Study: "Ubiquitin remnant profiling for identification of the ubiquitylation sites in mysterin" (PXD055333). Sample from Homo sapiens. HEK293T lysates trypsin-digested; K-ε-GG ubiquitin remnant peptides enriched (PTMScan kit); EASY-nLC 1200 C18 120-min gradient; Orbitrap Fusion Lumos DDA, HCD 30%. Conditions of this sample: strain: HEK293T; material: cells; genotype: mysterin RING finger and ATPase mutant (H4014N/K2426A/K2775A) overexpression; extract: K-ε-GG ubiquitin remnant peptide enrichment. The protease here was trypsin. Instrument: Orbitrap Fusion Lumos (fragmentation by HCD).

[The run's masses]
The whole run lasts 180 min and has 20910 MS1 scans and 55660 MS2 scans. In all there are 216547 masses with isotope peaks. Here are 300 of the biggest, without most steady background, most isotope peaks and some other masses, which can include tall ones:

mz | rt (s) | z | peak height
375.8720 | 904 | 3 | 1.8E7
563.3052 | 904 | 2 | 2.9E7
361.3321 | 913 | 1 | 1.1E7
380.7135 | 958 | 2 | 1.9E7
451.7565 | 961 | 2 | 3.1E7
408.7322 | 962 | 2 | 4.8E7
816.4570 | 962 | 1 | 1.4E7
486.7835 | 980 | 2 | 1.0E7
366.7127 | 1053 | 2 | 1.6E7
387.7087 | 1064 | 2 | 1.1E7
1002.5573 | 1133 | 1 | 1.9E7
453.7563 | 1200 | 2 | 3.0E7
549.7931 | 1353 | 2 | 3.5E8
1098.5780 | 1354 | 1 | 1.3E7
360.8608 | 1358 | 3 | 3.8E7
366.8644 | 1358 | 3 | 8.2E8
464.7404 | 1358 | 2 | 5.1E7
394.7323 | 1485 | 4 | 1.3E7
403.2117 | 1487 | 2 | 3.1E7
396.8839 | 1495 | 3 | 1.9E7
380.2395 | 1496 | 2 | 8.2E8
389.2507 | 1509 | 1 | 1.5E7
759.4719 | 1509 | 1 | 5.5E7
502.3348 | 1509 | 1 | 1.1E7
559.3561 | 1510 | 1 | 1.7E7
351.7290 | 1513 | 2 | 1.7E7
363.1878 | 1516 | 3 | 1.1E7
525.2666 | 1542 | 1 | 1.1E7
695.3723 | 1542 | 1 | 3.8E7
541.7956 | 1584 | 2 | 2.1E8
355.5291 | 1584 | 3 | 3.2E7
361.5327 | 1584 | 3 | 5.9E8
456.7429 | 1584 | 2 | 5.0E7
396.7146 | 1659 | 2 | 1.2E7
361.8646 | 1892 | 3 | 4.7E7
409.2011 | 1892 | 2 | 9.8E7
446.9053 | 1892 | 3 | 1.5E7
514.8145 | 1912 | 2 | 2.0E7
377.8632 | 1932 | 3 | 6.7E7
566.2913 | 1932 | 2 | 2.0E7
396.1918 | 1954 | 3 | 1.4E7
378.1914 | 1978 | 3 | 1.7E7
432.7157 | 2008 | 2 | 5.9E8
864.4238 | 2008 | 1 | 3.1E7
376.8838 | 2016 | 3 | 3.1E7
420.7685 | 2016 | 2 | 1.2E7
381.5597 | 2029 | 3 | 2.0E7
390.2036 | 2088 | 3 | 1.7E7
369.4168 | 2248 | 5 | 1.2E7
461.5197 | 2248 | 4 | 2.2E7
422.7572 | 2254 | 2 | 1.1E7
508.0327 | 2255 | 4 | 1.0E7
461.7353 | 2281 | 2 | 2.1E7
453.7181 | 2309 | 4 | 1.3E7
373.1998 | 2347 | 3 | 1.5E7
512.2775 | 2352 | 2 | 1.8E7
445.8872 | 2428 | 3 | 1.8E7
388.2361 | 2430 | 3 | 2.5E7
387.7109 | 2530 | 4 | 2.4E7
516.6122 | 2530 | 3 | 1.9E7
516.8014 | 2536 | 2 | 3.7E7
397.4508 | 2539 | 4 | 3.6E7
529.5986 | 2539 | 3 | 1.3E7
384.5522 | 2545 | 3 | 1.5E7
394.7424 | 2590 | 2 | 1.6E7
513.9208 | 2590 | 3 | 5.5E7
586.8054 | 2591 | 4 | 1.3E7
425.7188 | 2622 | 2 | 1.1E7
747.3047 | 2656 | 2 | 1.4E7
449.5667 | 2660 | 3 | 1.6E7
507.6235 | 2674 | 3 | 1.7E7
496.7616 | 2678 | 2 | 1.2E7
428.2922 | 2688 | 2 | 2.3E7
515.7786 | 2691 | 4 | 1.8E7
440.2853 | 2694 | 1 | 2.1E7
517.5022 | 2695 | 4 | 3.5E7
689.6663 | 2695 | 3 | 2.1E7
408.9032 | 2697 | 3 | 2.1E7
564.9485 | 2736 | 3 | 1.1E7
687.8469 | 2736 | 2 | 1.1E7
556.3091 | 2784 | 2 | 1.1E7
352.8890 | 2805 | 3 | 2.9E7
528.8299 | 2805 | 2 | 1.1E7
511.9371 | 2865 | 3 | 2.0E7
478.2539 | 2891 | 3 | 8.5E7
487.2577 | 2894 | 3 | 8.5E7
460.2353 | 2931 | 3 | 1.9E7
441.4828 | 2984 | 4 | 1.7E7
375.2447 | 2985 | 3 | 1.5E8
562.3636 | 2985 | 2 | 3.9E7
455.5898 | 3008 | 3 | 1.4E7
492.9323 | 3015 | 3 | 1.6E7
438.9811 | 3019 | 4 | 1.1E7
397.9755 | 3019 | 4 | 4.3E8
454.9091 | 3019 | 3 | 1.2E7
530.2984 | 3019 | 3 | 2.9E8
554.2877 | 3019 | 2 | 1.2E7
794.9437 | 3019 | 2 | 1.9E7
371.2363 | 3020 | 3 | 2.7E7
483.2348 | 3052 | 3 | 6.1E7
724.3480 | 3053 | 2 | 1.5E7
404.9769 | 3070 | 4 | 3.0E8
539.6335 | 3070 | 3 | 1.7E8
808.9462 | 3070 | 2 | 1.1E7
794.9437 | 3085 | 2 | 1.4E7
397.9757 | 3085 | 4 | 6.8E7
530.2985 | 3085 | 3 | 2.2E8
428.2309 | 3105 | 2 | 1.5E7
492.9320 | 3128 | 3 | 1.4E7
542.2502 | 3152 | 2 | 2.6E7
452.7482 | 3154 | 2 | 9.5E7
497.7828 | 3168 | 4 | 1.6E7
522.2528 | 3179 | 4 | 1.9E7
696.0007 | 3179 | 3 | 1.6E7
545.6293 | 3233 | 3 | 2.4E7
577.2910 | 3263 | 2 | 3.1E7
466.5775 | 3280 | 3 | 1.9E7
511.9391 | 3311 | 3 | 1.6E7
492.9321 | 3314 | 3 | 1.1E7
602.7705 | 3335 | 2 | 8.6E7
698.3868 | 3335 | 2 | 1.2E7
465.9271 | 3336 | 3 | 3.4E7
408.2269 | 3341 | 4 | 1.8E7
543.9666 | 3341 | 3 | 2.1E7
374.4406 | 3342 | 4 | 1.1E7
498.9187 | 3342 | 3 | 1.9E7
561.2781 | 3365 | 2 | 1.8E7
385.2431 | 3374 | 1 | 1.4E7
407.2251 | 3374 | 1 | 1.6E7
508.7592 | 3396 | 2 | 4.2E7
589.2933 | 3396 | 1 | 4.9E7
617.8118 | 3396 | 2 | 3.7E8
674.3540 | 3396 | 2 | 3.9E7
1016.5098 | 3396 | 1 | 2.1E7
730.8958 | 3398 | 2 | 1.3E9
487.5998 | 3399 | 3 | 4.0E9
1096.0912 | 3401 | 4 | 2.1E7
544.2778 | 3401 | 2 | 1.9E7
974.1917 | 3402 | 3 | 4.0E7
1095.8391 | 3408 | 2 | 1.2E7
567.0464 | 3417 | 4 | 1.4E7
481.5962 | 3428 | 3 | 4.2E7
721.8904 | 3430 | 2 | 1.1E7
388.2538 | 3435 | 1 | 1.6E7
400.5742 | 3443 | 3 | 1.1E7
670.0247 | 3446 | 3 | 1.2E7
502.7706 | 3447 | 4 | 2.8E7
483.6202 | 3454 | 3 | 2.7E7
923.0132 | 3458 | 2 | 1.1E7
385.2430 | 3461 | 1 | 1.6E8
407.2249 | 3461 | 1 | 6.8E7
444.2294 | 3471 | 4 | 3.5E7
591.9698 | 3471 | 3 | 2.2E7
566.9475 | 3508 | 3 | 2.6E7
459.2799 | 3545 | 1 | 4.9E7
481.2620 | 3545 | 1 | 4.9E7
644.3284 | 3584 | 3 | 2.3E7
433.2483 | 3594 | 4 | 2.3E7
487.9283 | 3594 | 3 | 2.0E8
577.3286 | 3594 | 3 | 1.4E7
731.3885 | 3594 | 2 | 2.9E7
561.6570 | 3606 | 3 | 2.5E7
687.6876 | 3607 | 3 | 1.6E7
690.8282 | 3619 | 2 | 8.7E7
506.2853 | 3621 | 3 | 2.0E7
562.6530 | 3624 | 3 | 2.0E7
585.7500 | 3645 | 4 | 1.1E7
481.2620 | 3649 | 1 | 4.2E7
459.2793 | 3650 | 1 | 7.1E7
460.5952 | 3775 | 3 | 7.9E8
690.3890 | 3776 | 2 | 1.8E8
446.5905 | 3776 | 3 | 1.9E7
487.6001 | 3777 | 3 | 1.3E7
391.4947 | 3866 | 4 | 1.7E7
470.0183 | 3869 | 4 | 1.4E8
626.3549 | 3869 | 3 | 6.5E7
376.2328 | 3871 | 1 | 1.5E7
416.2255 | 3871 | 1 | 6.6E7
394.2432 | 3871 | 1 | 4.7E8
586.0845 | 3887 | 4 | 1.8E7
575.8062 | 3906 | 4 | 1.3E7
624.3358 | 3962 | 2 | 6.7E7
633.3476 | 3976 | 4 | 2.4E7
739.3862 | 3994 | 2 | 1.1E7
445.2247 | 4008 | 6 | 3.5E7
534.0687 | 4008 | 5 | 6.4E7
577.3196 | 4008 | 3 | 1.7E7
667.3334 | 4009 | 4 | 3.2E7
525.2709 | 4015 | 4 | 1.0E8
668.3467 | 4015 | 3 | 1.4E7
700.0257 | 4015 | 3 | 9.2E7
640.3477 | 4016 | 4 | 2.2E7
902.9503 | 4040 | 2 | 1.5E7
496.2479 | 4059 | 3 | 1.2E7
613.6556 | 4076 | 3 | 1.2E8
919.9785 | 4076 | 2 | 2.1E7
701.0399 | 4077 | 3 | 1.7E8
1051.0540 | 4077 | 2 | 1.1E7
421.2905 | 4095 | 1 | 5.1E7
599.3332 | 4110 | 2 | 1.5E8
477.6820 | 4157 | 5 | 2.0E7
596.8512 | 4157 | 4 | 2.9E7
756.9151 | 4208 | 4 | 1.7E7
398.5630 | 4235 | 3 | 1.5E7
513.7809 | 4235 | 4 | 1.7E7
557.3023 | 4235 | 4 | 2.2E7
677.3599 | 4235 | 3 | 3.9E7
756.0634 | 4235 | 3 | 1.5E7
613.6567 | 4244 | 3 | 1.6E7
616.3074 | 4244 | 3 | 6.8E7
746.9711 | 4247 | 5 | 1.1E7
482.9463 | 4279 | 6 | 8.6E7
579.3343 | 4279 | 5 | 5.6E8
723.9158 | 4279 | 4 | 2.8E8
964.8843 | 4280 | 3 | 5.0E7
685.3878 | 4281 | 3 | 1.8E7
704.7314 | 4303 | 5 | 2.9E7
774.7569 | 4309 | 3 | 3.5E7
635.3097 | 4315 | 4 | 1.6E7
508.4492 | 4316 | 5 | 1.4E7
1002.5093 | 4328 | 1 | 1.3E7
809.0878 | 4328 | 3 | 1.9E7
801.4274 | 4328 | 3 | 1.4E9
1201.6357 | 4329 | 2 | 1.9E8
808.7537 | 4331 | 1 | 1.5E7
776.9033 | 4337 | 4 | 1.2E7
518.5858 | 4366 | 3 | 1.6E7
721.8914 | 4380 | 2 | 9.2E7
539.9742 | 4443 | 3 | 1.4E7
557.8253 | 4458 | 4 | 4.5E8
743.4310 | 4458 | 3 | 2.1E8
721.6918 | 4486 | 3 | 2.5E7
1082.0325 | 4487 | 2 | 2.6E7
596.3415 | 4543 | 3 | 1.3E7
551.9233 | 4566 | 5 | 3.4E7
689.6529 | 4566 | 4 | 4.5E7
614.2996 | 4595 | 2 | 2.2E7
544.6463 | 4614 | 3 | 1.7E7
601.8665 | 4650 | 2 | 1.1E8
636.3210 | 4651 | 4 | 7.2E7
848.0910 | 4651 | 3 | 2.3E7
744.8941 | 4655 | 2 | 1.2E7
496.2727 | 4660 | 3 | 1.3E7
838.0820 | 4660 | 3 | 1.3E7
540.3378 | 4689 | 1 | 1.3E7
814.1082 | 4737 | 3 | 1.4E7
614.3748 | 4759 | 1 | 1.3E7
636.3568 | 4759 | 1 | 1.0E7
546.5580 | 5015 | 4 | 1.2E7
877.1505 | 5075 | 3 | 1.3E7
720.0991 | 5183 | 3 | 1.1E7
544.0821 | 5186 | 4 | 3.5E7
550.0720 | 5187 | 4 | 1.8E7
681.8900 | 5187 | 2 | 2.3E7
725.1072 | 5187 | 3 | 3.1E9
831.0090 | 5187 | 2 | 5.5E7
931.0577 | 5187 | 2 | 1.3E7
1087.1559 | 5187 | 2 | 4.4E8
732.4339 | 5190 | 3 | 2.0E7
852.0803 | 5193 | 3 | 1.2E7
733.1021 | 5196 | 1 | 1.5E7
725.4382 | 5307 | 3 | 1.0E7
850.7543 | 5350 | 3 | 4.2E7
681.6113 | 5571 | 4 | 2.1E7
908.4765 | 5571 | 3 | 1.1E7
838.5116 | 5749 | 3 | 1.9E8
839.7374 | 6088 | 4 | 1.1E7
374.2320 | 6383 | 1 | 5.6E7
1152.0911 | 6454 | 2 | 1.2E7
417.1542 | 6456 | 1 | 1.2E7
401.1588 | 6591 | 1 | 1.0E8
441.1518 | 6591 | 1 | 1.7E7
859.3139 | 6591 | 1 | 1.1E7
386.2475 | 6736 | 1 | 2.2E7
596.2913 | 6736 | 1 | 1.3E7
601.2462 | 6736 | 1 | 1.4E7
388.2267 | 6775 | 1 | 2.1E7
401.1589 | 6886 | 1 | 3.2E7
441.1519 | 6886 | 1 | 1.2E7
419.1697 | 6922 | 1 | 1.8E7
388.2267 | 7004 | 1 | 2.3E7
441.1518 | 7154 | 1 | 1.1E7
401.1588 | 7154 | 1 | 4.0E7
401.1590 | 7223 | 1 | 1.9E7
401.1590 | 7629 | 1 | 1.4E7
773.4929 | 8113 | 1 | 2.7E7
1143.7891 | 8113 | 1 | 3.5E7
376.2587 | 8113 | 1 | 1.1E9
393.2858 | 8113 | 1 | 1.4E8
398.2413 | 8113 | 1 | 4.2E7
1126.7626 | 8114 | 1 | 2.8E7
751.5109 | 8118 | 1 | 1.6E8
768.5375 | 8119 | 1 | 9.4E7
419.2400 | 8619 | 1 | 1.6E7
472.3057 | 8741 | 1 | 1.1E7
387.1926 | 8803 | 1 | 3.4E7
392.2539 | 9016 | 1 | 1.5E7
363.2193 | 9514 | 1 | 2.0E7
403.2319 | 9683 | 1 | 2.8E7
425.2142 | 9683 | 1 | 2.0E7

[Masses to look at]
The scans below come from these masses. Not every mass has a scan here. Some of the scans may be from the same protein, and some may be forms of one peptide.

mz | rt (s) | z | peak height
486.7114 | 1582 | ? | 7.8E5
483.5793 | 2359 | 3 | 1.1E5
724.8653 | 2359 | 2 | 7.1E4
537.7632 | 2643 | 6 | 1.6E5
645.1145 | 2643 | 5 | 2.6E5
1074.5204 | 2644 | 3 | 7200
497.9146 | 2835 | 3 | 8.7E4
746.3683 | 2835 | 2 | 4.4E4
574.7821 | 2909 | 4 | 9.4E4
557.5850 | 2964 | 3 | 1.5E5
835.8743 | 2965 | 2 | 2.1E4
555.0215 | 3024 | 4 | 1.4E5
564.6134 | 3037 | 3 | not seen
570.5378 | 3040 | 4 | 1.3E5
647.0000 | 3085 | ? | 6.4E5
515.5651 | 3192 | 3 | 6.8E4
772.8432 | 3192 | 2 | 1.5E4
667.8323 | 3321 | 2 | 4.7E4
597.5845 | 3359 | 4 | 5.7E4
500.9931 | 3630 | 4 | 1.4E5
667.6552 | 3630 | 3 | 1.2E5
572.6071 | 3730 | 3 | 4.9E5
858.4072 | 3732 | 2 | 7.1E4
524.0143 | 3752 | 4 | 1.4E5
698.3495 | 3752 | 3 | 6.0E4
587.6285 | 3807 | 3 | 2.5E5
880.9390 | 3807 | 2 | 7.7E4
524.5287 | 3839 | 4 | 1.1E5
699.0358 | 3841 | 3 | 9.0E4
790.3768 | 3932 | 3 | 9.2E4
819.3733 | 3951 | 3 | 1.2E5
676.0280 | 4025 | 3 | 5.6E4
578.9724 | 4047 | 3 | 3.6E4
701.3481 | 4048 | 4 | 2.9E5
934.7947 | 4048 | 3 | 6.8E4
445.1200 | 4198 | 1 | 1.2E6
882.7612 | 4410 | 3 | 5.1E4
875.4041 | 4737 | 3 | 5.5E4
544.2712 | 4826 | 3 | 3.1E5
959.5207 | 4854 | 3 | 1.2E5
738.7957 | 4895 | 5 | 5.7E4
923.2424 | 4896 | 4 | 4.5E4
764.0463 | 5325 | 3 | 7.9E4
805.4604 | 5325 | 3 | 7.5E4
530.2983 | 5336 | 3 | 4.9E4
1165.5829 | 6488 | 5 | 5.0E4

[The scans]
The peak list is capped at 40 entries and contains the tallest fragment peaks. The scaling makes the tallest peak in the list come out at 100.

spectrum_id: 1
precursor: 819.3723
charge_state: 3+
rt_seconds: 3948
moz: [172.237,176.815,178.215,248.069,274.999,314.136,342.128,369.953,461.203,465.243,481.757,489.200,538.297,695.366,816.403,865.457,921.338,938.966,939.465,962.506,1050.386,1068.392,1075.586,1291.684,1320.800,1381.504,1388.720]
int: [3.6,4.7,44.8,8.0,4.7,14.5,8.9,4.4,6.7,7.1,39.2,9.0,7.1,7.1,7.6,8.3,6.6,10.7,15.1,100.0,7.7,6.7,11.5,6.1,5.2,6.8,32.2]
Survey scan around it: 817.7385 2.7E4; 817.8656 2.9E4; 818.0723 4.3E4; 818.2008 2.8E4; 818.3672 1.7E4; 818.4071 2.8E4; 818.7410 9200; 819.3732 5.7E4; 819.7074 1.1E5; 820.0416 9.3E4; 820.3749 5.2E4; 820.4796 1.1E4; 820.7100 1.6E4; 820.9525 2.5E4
Proposed peptides: {"SC(cam)GSSTPDEFPTDIPGTK(gg)GNFK": 0.90}
Fragment ions:
b2 248.069
int TPD 314.136
int PDE 342.128
int FPTD 461.203
y4 465.243
y8^2 481.757
int PDEF 489.200
y9^2 538.297
y7 865.457
b9 921.338
y16^2 938.966
y16^2 iso1 939.465
y8 962.506
b10-H2O 1050.386
b10 1068.392
y9 1075.586
y11 1291.684
b13 1381.504
y12 1388.720

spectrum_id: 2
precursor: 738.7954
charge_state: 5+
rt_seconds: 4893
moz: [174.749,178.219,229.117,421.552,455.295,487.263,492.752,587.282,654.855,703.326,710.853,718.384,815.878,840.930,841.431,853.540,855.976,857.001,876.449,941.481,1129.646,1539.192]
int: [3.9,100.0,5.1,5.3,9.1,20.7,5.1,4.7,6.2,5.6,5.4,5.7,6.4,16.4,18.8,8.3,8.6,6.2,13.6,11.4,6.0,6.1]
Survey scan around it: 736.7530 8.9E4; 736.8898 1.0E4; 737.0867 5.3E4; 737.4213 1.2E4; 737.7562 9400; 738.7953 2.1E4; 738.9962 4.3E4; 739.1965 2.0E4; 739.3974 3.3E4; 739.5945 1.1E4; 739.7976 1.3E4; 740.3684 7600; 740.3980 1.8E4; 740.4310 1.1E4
Proposed peptides: {"VLK(gg)VLSVC(cam)SSNKPAIVEAGGMQALGLHLTDPSQR": 0.55, "none of these": 0.45}
Fragment ions:
b3 455.295
y4 487.263
y6 703.326
y13^2 718.384
y16^2 840.930
y16^2 iso1 841.431
b7 853.540
b15^2 855.976
y17^2 876.449

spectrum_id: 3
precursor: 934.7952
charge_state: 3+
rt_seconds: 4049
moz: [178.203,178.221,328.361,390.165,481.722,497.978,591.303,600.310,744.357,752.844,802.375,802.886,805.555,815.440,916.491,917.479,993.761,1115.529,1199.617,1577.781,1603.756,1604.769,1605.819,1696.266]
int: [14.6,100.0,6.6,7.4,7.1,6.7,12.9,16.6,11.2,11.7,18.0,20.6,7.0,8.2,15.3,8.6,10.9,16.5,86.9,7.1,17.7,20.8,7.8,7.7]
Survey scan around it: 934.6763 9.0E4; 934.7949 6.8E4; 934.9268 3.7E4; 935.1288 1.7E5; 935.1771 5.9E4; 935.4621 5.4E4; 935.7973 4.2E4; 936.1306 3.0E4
Proposed peptides: {"REESLEK(gg)EPEYVPWTATSGPGGIR": 0.90}
Fragment ions:
int PEY 390.165
y12-H2O^2 591.303
y12^2 600.310
b6 744.357
b11^2 752.844
b12^2 802.375
y9 815.440
y10 916.491
b8 1115.529
y12 1199.617
b12 1603.756
b12 iso1 1604.769

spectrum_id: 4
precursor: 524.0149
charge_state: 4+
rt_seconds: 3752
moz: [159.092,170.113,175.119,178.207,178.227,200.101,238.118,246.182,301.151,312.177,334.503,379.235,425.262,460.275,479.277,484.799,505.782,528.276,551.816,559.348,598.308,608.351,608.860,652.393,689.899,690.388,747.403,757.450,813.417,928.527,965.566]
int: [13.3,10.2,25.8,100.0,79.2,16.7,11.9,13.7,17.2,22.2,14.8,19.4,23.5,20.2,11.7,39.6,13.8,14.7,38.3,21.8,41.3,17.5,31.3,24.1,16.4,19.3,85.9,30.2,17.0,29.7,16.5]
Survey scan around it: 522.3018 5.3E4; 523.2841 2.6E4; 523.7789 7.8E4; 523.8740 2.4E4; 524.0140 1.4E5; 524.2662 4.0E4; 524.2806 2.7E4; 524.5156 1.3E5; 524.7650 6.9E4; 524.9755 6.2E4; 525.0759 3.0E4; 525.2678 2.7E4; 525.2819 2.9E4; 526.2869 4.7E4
Proposed peptides: {"(pyro)-QTAQGMDYLHAK(gg)NIIHR": 0.99}
Fragment ions:
y1 175.119
int TAQ 301.151
y2 312.177
y3 425.262
y8^2 551.816
y9^2 608.351
y5 652.393
y10^2 689.899
y11^2 747.403
y7 965.566

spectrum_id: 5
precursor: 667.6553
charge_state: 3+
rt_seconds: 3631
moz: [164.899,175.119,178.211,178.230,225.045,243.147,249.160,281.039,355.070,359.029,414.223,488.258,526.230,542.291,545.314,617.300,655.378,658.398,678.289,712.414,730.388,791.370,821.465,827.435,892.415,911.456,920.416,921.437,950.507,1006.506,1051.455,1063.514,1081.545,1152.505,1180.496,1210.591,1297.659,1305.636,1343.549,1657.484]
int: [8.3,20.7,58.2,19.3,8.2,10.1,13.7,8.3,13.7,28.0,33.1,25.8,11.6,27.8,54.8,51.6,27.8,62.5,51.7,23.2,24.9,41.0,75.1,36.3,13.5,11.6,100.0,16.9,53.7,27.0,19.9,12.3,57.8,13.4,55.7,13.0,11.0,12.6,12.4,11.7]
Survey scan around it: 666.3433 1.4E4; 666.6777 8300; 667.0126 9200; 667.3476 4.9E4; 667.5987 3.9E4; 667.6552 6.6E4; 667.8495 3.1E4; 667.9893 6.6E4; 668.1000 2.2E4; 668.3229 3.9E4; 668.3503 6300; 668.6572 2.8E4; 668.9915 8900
Proposed peptides: {"ERYDNLEMEYLQK(gg)R": 0.99}
Fragment ions:
y1 175.119
b8^2 526.230
y3 545.314
y4 658.398
b5 678.289
b6 791.370
y5 821.465
a7 892.415
b7 920.416
y6 950.507
b8 1051.455
y7 1081.545
a9 1152.505
b9 1180.496
y8 1210.591
b10 1343.549

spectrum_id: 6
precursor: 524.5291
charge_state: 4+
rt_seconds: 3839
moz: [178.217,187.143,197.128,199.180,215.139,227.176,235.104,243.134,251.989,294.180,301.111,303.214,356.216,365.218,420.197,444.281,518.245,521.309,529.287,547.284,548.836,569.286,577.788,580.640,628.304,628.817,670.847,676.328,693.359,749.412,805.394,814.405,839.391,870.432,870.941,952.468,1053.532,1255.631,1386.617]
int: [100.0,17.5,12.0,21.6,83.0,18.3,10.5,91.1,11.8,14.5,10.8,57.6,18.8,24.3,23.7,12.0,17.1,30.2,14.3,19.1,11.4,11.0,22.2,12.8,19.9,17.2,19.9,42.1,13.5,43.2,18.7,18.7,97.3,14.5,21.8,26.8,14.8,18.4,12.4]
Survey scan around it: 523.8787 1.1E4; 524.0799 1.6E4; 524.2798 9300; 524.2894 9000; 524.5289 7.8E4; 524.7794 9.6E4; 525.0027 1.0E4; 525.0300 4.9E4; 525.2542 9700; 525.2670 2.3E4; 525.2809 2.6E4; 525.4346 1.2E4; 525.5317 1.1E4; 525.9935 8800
Proposed peptides: {"IEILEK(gg)TTTIYEEDKR": 0.99}
Fragment ions:
int IL-CO 199.180
a2 215.139
int IL 227.176
b2 243.134
y2 303.214
b3 356.216
y6^2 420.197
y4 547.284
y9-NH3^2 569.286
y9^2 577.788
y13^3 580.640
y10^2 628.304
y5 676.328
y12-NH3^2 805.394
y6 839.391
y13^2 870.432
y7 952.468
y8 1053.532
y10 1255.631

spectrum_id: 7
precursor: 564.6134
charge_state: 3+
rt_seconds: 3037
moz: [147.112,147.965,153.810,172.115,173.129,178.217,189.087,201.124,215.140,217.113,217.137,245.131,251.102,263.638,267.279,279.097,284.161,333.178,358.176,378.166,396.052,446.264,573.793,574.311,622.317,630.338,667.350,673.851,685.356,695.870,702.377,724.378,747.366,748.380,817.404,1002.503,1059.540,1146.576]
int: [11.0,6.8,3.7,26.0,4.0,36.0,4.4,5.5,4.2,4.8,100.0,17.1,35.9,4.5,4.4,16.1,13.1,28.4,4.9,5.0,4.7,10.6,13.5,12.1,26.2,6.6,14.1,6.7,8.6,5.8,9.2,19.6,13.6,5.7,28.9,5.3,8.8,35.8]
Proposed peptides: {"DYVAPTANLDQK(gg)DK": 0.80, "DYVAPTANLDQKDK(gg)": 0.10}
Fragment ions, assuming the first:
y1 147.112
a2 251.102
b2 279.097
b3 378.166
y9^2 573.793
y10^2 622.317
y5 747.366
y9 1146.576

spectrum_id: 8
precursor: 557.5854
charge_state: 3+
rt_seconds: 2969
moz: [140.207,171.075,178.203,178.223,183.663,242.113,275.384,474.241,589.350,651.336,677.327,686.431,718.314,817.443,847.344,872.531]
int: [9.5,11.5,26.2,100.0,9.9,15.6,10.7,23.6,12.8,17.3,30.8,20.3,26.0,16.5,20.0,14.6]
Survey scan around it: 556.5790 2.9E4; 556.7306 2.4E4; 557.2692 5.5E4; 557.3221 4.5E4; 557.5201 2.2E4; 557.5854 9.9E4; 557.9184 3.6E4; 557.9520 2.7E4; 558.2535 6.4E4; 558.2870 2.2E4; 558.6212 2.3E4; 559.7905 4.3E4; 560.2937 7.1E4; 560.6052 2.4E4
Proposed peptides: {"TK(gg)ADFFEDENGQR": 0.90}
Fragment ions:
y4 474.241
b5 677.327
y6 718.314
y7 847.344

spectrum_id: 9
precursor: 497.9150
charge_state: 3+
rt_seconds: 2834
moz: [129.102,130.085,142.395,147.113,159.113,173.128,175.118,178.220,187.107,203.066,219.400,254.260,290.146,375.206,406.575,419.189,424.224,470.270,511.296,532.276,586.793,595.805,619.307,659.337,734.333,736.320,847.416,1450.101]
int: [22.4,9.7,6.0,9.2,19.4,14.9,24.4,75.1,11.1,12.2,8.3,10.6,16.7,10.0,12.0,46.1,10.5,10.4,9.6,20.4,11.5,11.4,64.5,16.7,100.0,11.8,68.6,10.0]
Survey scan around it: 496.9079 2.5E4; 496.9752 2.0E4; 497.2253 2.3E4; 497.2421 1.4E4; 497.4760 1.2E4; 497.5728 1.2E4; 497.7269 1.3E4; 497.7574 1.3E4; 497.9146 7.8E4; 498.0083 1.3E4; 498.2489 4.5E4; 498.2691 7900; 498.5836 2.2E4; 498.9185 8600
Proposed peptides: {"VSDTK(gg)IDSIEDR": 0.99}
Fragment ions:
a2 159.113
y1 175.118
b2 187.107
int SD 203.066
y2 290.146
y3 419.189
y4 532.276
y9^2 595.805
y5 619.307
y6 734.333
y7 847.416

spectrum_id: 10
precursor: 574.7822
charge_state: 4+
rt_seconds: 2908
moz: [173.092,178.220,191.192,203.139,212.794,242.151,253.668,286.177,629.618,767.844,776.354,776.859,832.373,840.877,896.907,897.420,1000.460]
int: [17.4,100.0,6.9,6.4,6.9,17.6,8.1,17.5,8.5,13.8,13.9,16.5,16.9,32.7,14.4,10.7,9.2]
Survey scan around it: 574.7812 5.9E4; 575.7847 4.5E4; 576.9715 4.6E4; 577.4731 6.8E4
Proposed peptides: {"TALQPLK(gg)HSDSKEDDGQEIA": 0.30, "TALQPLKHSDSK(gg)EDDGQEIA": 0.30, "none of these": 0.40}
Fragment ions, assuming the first:
b2 173.092
y2 203.139
b3 286.177

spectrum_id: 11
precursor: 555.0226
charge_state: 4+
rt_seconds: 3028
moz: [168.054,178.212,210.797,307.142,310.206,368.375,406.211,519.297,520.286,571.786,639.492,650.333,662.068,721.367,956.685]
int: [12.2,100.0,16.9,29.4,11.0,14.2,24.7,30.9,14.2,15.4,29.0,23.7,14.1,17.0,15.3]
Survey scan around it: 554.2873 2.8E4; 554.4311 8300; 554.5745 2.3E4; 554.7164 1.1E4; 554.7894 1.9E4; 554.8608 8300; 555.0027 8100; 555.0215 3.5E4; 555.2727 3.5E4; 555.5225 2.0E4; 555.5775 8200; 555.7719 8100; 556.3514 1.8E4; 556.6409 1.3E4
Proposed peptides: {"AVK(gg)SSEHINEGETAMLVC(cam)K": 0.90}
Fragment ions:
y2 307.142
y3 406.211
y4 519.297
y5 650.333
y6 721.367

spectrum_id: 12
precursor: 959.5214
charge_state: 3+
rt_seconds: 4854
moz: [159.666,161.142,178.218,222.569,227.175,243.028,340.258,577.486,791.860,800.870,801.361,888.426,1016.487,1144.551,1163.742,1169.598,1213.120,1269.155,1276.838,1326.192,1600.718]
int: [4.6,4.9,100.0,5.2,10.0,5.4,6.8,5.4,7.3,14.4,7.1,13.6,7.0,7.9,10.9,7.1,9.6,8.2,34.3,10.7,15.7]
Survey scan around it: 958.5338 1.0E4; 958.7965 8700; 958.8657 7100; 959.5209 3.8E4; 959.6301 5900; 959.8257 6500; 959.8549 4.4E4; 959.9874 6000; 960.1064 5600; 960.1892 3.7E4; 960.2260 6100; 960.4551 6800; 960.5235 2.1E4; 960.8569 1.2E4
Proposed peptides: {"LLLRIPLYSFSMVLVDKHGM(ox)DKER": 0.40, "LLLRIPLYSFSM(ox)VLVDKHGMDKER": 0.10, "none of these": 0.50}
Fragment ions, assuming the first:
b2 227.175
b3 340.258
y8 1016.487
y21^2 1269.155

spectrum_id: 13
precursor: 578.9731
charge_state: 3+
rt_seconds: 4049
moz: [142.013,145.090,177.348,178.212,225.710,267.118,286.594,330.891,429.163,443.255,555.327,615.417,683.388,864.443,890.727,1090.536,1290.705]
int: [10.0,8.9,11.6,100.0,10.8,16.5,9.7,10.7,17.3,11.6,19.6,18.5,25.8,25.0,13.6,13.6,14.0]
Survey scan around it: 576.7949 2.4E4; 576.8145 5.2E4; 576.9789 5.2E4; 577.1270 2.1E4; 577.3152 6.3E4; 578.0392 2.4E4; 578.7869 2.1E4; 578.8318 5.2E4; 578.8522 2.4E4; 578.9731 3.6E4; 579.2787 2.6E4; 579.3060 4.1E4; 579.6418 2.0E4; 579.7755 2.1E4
Proposed peptides: {"RVEGIQYEDISK(gg)LA": 0.60, "none of these": 0.40}
Fragment ions:
b5 555.327
b6 683.388
b9 1090.536

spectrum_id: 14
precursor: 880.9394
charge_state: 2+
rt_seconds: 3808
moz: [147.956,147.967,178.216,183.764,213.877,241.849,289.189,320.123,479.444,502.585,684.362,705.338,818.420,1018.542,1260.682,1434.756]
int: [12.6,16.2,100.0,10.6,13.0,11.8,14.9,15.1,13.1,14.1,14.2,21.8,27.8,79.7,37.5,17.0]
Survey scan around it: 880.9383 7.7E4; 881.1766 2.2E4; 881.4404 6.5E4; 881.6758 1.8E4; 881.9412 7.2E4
Proposed peptides: {"SSYYK(gg)SLLSAEEAAK": 0.90}
Fragment ions:
y3 289.189
b3-H2O 320.123
y7 705.338
y8 818.420
y10 1018.542
y11 1260.682

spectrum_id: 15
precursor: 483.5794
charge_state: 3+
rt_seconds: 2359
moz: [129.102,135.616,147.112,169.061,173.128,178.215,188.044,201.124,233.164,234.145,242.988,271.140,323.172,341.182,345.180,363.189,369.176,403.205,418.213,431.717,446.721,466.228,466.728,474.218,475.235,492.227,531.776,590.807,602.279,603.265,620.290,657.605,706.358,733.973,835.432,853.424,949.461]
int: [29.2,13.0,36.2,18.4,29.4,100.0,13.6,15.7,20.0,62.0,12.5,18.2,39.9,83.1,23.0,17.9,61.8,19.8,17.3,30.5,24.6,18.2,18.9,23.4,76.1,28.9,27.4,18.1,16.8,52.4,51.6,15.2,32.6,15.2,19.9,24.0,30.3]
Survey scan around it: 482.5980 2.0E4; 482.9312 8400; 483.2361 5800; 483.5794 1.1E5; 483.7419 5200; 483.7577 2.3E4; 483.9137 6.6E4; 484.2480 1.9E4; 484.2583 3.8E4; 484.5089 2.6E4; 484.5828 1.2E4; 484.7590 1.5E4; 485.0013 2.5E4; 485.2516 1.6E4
Proposed peptides: {"EGSLLSK(gg)QEESK": 0.99}
Fragment ions:
y1-H2O 129.102
y1 147.112
b2-H2O 169.061
int SL-CO 173.128
int SL 201.124
y2 234.145
y3-H2O 345.180
y3 363.189
b4-H2O 369.176
y6^2 431.717
y7-H2O^2 466.228
y7-NH3^2 466.728
y4-H2O 474.218
y7^2 475.235
y4 492.227
y8^2 531.776
y5-H2O 602.279
y5-NH3 603.265
y5 620.290
y7 949.461

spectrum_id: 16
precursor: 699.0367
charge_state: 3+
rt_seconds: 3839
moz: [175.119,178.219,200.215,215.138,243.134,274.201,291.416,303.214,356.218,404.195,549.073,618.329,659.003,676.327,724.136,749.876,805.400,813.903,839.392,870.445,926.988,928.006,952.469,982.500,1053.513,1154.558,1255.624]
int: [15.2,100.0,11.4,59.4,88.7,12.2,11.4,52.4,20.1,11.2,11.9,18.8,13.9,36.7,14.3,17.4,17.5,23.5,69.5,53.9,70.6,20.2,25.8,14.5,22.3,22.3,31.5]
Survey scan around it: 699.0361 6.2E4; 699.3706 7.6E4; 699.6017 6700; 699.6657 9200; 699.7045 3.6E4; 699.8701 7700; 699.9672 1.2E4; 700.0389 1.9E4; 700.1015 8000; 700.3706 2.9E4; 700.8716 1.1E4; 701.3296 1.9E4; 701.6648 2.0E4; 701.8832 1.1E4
Same neutral mass as scan 6, in a different charge state and at about the same time. The peaks in common include that scan's b3, y2, y5, y6, y7, y8, y10 and y13^2.
Proposed peptides: {"IEILEK(gg)TTTIYEEDKR": 0.99}
Fragment ions:
y1 175.119
a2 215.138
b2 243.134
y2 303.214
b3 356.218
y14^3 618.329
y5 676.327
y12^2 813.903
y6 839.392
y13^2 870.445
y14^2 926.988
y7 952.469
y15-H2O^2 982.500
y8 1053.513
y10 1255.624

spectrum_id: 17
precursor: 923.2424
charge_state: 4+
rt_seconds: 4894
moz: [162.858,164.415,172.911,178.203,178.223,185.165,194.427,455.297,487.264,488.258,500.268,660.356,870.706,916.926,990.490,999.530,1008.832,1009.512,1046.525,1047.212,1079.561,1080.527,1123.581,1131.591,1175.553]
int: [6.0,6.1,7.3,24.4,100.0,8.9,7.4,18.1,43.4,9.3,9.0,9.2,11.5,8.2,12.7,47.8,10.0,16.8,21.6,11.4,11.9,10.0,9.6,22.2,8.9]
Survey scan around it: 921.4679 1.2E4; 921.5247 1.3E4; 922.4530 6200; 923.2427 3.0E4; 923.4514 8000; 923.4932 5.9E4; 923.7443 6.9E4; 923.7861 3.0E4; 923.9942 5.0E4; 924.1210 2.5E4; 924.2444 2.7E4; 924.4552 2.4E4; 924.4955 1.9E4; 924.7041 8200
Proposed peptides: {"VLK(gg)VLSVC(cam)SSNKPAIVEAGGMQALGLHLTDPSQR": 0.60, "none of these": 0.40}
Fragment ions:
a2 185.165
b3 455.297
y4 487.264
y19^2 990.490
y10 1123.581

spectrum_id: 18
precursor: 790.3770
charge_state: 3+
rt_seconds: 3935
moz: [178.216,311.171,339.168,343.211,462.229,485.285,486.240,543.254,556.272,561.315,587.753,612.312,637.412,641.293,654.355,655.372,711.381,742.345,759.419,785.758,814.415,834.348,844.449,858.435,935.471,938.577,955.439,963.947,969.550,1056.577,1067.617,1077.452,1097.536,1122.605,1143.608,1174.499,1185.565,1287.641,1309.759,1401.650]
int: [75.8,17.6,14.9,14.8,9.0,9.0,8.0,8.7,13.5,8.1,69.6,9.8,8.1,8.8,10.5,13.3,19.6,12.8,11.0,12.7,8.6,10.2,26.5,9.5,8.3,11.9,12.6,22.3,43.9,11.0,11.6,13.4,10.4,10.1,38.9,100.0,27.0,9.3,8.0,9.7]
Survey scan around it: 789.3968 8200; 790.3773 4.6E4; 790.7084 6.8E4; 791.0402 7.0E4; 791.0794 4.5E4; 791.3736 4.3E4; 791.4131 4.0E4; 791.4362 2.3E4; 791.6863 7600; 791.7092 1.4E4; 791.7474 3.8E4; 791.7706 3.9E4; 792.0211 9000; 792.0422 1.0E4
Proposed peptides: {"AAATQPDAK(gg)DTPDEPWAFPAR": 0.90}
Fragment ions:
y3 343.211
y5 561.315
y7 844.449
y16-NH3^2 955.439
y16^2 963.947
y10 1185.565
y12 1401.650

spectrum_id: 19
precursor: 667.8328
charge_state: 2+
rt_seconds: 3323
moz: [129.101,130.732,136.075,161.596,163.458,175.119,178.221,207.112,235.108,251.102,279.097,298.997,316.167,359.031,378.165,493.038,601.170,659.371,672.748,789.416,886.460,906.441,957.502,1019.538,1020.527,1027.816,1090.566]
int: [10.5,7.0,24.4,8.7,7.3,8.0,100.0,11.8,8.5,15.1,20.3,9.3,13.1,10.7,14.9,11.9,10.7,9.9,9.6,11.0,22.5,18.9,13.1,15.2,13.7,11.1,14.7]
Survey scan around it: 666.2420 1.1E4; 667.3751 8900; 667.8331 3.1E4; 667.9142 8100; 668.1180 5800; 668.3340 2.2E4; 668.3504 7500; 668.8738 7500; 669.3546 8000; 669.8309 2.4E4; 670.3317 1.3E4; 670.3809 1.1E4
Proposed peptides: {"DYVAPTANLDQK": 0.90}
Fragment ions:
y1-H2O 129.101
imm(Y) 136.075
a2 251.102
b2 279.097
b3 378.165
y7 789.416
y8 886.460
y9 957.502

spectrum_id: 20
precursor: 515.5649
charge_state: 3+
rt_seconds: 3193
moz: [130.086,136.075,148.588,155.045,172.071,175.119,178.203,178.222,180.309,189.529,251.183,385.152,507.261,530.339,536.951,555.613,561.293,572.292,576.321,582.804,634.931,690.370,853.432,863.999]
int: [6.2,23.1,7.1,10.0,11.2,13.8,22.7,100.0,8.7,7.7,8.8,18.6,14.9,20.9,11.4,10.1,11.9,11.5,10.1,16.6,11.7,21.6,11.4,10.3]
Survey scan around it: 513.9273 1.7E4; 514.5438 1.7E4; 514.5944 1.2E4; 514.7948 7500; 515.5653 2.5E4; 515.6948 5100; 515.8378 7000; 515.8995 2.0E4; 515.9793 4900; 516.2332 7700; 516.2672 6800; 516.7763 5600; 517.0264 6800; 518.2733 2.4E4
Proposed peptides: {"GNEFEDYC(cam)LK(gg)R": 0.99}
Fragment ions:
imm(Y) 136.075
b2-NH3 155.045
b2 172.071
y1 175.119
y3 530.339
y4 690.370
y5 853.432

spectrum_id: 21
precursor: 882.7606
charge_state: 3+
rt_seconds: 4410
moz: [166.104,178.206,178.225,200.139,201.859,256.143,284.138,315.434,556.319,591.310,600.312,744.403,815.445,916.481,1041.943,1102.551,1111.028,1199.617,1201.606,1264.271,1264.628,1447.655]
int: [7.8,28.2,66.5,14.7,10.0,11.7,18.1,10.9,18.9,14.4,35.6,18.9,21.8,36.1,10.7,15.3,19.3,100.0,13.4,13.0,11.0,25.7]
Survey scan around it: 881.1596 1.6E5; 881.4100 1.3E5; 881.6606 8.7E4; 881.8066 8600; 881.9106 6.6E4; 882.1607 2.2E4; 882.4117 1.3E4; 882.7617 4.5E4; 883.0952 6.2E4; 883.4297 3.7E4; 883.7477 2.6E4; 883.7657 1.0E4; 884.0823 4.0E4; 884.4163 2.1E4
Compared with scan 3, the neutral mass is about 156.10 Da lighter. The peaks in common include scan 3's y9, y10, y12 and y12^2. Shifted by that mass: scan 3's b12 to 1447.655 (b11 here).
Proposed peptides: {"EESLEK(gg)EPEYVPWTATSGPGGIR": 0.90}
Fragment ions:
int PW-CO 256.143
int PW 284.138
y6 556.319
y12-H2O^2 591.310
y12^2 600.312
y8 744.403
y9 815.445
y10 916.481
y11 1102.551
y12 1199.617
b11 1447.655

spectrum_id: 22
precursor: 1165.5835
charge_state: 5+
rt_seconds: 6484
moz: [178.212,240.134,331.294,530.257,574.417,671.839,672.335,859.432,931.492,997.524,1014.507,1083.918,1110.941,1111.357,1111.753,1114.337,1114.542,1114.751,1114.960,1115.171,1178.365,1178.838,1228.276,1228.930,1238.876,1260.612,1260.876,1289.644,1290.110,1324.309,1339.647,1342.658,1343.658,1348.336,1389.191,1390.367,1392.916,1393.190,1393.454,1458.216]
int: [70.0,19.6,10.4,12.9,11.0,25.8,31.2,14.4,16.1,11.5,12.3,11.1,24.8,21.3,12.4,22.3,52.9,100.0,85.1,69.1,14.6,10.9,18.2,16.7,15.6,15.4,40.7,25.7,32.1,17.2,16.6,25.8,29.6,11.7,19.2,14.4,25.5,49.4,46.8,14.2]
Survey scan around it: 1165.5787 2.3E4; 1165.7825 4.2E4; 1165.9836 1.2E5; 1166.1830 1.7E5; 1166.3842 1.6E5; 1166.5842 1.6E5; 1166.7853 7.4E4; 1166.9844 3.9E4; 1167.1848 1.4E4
Proposed peptides: unassigned

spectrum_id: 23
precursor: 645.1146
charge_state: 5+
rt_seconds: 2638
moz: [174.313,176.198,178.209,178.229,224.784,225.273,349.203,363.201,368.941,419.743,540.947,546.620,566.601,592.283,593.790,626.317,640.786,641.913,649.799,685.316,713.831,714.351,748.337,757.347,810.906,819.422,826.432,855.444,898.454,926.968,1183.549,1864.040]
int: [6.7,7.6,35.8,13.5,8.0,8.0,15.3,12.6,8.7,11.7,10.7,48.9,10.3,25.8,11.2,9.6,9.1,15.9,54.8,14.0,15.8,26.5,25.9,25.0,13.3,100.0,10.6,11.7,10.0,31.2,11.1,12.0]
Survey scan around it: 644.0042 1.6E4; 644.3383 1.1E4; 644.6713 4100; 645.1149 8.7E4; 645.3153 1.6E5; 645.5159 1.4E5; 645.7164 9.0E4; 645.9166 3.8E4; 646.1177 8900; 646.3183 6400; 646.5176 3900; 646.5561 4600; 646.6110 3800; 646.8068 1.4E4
Proposed peptides: {"RKPEDVLDDDDAGSAPLK(gg)SSGQHQNDKGK": 0.50, "RKPEDVLDDDDAGSAPLKSSGQHQNDK(gg)GK": 0.20, "RKPEDVLDDDDAGSAPLKSSGQHQNDKGK(gg)": 0.20}
Fragment ions, assuming the first:
b6^2 363.201
b7^2 419.743
y14^3 546.620
b10^2 592.283
b5 626.317
b11-H2O^2 640.786
b11^2 649.799
b12^2 685.316
b13^2 713.831
y12^2 714.351
b14-H2O^2 748.337
b14^2 757.347
y14-NH3^2 810.906
y14^2 819.422
y7 826.432
y16^2 898.454
y17^2 926.968
b10 1183.549

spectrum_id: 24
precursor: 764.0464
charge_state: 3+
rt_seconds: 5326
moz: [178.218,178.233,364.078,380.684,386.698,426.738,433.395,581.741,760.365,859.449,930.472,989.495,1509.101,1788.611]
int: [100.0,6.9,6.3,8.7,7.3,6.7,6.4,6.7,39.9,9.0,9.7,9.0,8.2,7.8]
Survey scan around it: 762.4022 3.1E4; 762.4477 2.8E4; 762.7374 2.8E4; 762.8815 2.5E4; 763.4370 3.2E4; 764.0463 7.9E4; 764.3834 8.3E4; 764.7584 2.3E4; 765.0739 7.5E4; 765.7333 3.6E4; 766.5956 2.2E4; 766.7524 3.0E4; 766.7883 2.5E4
Proposed peptides: {"GDTSMLK(gg)PTLMAAVPEIMDR": 0.60, "none of these": 0.40}
Fragment ions:
y6^2 380.684
y6 760.365
y7 859.449
y8 930.472

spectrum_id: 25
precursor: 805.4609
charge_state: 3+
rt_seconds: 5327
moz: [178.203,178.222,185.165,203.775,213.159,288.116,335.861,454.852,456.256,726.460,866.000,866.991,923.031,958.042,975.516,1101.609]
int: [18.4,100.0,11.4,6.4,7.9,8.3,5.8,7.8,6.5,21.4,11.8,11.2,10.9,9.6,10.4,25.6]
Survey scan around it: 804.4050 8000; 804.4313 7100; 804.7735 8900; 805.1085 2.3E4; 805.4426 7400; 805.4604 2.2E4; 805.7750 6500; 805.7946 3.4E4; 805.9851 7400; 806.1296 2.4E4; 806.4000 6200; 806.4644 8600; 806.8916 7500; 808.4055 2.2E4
Proposed peptides: {"VLSEAAISASLEKFEIPVK(gg)IR": 0.60, "none of these": 0.40}
Fragment ions:
a2 185.165
b2 213.159
int SEA 288.116
y5 726.460
y19^2 1101.609

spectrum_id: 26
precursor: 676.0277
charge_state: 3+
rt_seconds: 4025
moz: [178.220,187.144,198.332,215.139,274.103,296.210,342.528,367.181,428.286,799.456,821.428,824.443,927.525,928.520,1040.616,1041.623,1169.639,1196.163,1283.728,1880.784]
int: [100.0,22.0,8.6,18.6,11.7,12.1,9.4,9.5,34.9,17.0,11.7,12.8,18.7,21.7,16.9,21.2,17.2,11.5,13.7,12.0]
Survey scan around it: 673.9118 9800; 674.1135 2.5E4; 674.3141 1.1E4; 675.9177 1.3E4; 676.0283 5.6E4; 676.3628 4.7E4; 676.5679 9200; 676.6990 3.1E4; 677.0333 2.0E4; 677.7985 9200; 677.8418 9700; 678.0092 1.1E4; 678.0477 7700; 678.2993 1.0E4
Proposed peptides: {"LTGDVEELEIQEK(gg)PALK": 0.90}
Fragment ions:
a2 187.144
b2 215.139
int TGD 274.103
y4 428.286
y6 799.456
y7 927.525
y8 1040.616
y8 iso1 1041.623
y9 1169.639

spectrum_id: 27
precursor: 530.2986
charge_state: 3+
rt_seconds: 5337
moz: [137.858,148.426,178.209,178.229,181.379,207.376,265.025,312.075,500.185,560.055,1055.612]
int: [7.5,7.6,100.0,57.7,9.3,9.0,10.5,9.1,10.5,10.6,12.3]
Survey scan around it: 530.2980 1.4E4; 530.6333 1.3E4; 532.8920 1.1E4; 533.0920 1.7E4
Proposed peptides: unidentified

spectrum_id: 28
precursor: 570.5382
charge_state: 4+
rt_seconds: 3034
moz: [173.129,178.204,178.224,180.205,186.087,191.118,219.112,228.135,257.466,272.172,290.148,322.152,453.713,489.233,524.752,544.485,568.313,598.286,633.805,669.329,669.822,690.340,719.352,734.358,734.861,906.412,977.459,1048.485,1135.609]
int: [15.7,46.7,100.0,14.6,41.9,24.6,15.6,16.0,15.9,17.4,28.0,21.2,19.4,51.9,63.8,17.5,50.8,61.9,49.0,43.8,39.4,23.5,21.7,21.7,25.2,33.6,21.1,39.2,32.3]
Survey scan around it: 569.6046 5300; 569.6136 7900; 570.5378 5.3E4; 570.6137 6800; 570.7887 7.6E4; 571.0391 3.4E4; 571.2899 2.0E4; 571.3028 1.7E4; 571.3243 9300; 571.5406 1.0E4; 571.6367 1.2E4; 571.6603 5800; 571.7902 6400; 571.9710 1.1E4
Proposed peptides: {"ANATAK(gg)ATVAAFAASEGHSHPR": 0.90}
Fragment ions:
b2 186.087
int AF-CO 191.118
int AF 219.112
y2 272.172
int AAF 290.148
int SHP 322.152
y8^2 453.713
y9^2 489.233
y10^2 524.752
y11^2 598.286
y12^2 633.805
y13^2 669.329
y6 690.340
y8 906.412
y9 977.459
y10 1048.485

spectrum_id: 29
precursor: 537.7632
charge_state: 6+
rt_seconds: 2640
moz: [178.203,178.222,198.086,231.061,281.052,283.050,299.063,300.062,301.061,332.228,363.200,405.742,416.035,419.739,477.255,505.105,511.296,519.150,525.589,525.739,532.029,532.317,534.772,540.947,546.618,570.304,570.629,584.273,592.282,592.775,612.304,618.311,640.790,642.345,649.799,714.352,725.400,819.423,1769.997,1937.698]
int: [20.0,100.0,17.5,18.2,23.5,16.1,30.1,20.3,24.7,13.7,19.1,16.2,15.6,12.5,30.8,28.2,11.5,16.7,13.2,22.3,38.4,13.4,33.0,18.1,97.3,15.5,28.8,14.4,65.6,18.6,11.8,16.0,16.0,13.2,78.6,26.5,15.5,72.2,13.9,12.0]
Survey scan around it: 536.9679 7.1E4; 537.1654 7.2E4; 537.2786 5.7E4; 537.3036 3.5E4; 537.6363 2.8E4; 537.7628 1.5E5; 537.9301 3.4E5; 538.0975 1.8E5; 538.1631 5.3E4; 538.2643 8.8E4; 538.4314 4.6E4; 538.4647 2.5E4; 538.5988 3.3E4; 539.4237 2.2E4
Proposed peptides: {"RKPEDVLDDDDAGSAPLK(gg)SSGQHQNDKGK": 0.85, "none of these": 0.15}
Fragment ions:
int DD 231.061
y3 332.228
b6^2 363.200
b7^2 419.739
b8^2 477.255
b4 511.296
b9^2 534.772
y14^3 546.618
y15^3 570.304
y11-H2O^2 584.273
b10^2 592.282
y17^3 618.311
b11-H2O^2 640.790
b11^2 649.799
y12^2 714.352
b6 725.400
y14^2 819.423

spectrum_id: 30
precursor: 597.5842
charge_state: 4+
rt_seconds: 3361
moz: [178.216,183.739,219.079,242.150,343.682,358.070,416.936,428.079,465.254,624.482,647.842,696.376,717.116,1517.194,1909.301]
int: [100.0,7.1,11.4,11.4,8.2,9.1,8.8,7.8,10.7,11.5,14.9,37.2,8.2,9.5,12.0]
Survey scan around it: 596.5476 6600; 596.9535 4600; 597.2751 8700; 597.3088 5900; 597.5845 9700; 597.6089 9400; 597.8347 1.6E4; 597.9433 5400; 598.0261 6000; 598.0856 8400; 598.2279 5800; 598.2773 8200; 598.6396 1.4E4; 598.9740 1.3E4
Proposed peptides: {"LQSLLAK(gg)QPPTAAGRPVDASPR": 0.60, "none of these": 0.40}
Fragment ions:
b2 242.150
y13^2 647.842
y14^2 696.376

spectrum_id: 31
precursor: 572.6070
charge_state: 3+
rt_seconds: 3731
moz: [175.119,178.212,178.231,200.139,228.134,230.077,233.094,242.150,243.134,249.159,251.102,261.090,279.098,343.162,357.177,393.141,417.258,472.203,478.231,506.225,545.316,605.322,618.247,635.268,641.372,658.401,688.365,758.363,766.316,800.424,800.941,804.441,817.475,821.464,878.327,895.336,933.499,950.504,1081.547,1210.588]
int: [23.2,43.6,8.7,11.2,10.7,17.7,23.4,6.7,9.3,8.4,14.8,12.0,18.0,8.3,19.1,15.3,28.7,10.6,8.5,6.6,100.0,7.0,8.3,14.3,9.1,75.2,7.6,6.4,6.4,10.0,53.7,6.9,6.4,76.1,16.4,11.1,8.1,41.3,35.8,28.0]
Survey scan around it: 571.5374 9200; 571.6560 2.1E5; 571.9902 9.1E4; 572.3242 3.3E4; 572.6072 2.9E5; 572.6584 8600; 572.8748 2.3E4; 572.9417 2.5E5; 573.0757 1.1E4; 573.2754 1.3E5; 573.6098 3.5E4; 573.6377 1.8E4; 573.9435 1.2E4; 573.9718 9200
Compared with scan 5, the neutral mass is about 285.14 Da lighter. The peaks in common include that scan's y1, y3, y4, y5, y6, y7 and y8. Shifted by that mass: scan 5's b5 to 393.141 (b3 here), b6 to 506.225 (b4 here), b7 to 635.268 (b5 here).
Proposed peptides: {"YDNLEMEYLQK(gg)R": 0.99}
Fragment ions:
y1 175.119
int NL-CO 200.139
int NL 228.134
int DN 230.077
int LQ 242.150
int LE 243.134
a2 251.102
b2-H2O 261.090
b2 279.098
int DNL 343.162
int NLE 357.177
b3 393.141
y2 417.258
int DNLE 472.203
a4 478.231
b4 506.225
y3 545.316
b5-NH3 618.247
b5 635.268
y4-NH3 641.372
y4 658.401
y5-NH3 804.441
y5 821.464
b7-NH3 878.327
y6 950.504
y7 1081.547
y8 1210.588

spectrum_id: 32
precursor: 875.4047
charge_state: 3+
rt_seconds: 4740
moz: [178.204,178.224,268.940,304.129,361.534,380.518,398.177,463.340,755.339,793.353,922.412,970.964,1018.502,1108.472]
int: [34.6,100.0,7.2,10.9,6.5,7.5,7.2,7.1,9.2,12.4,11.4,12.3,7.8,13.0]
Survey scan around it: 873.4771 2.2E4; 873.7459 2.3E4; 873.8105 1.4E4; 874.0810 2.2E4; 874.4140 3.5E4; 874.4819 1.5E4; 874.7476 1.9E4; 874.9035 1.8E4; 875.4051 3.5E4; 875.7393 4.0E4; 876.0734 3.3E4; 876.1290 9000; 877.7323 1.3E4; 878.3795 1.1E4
Proposed peptides: {"SSFYSLTSSNISK(gg)WELDDSSEK": 0.60, "none of these": 0.40}
Fragment ions:
b3-H2O 304.129
y7 793.353
y8 922.412
y9 1108.472

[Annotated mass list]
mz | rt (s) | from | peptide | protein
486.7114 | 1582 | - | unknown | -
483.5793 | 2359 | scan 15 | EGSLLSK(gg)QEESK | DFFA
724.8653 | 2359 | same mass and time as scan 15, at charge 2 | EGSLLSK(gg)QEESK | DFFA
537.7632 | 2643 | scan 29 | RKPEDVLDDDDAGSAPLK(gg)SSGQHQNDKGK | BSG
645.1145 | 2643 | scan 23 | RKPEDVLDDDDAGSAPLK(gg)SSGQHQNDKGK (site uncertain) | BSG
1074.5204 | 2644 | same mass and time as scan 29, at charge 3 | RKPEDVLDDDDAGSAPLK(gg)SSGQHQNDKGK | BSG
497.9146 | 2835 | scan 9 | VSDTK(gg)IDSIEDR | FADD
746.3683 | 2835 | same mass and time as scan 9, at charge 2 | VSDTK(gg)IDSIEDR | FADD
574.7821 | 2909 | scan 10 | TALQPLK(gg)HSDSKEDDGQEIA (only a guess) | CD276, if the peptide is right
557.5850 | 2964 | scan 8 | TK(gg)ADFFEDENGQR | ACSL3
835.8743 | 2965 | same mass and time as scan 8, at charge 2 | TK(gg)ADFFEDENGQR | ACSL3
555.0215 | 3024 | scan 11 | AVK(gg)SSEHINEGETAMLVC(cam)K | BSG
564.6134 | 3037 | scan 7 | DYVAPTANLDQK(gg)DK (site uncertain) | SND1
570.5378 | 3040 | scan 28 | ANATAK(gg)ATVAAFAASEGHSHPR | LIN7C
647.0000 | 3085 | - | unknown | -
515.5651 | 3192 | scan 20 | GNEFEDYC(cam)LK(gg)R | DDX6
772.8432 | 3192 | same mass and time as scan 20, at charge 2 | GNEFEDYC(cam)LK(gg)R | DDX6
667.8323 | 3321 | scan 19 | DYVAPTANLDQK | SND1
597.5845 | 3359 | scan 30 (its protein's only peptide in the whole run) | LQSLLAK(gg)QPPTAAGRPVDASPR (uncertain) | DYNC1LI1, if the peptide is right (rests on one peptide)
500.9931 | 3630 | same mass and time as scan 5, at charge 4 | ERYDNLEMEYLQK(gg)R | NUP133
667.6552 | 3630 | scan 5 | ERYDNLEMEYLQK(gg)R | NUP133
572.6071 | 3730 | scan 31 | YDNLEMEYLQK(gg)R | NUP133
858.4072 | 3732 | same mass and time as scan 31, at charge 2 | YDNLEMEYLQK(gg)R | NUP133
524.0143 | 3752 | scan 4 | (pyro)-QTAQGMDYLHAK(gg)NIIHR | ARAF (or a close relative)
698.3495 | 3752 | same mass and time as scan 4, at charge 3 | (pyro)-QTAQGMDYLHAK(gg)NIIHR | ARAF (or a close relative)
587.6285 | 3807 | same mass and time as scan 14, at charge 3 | SSYYK(gg)SLLSAEEAAK | SND1
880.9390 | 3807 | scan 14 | SSYYK(gg)SLLSAEEAAK | SND1
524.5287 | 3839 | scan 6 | IEILEK(gg)TTTIYEEDKR | KIF23
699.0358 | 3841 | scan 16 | IEILEK(gg)TTTIYEEDKR | KIF23
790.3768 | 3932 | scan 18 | AAATQPDAK(gg)DTPDEPWAFPAR | SND1
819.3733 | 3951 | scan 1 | SC(cam)GSSTPDEFPTDIPGTK(gg)GNFK | EIF2S3
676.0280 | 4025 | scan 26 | LTGDVEELEIQEK(gg)PALK | CPSF3
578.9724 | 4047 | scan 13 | RVEGIQYEDISK(gg)LA (uncertain) | KIN, if the peptide is right
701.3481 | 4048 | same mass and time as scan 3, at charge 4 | REESLEK(gg)EPEYVPWTATSGPGGIR | NUP133
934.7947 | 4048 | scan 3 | REESLEK(gg)EPEYVPWTATSGPGGIR | NUP133
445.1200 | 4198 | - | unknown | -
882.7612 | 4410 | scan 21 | EESLEK(gg)EPEYVPWTATSGPGGIR | NUP133
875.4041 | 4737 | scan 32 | SSFYSLTSSNISK(gg)WELDDSSEK (uncertain) | NUP133, if the peptide is right
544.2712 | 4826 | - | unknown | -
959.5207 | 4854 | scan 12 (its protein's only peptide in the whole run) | LLLRIPLYSFSMVLVDKHGM(ox)DKER (only a guess) | SRPX, if the peptide is right (rests on one peptide)
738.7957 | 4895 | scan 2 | VLK(gg)VLSVC(cam)SSNKPAIVEAGGMQALGLHLTDPSQR (uncertain) | CTNNB1, if the peptide is right
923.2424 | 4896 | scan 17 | VLK(gg)VLSVC(cam)SSNKPAIVEAGGMQALGLHLTDPSQR (uncertain) | CTNNB1, if the peptide is right
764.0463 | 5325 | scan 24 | GDTSMLK(gg)PTLMAAVPEIMDR (uncertain) | ACSL3, if the peptide is right
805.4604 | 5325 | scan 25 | VLSEAAISASLEKFEIPVK(gg)IR (uncertain) | ACSL3, if the peptide is right
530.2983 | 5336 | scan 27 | unknown | -
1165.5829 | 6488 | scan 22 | unknown | -

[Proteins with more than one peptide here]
- Scans 3, 5, 21 and 31: 4 peptides of Nuclear pore complex protein Nup133 (NUP133, Q8WUM0). These scans cover residues 752-775 and 830-843 of its 1156 residues. Scan 32 may belong here too.
- Scans 7, 14, 18 and 19: 4 peptides of Staphylococcal nuclease domain-containing protein 1 (SND1, Q7KZF4). These scans cover residues 63-83, 328-341 and 637-651 of its 910 residues.
- Scans 11, 23 and 29: 2 peptides of Basigin (BSG, P35613). These scans cover residues 225-243 and 349-377 of its 385 residues.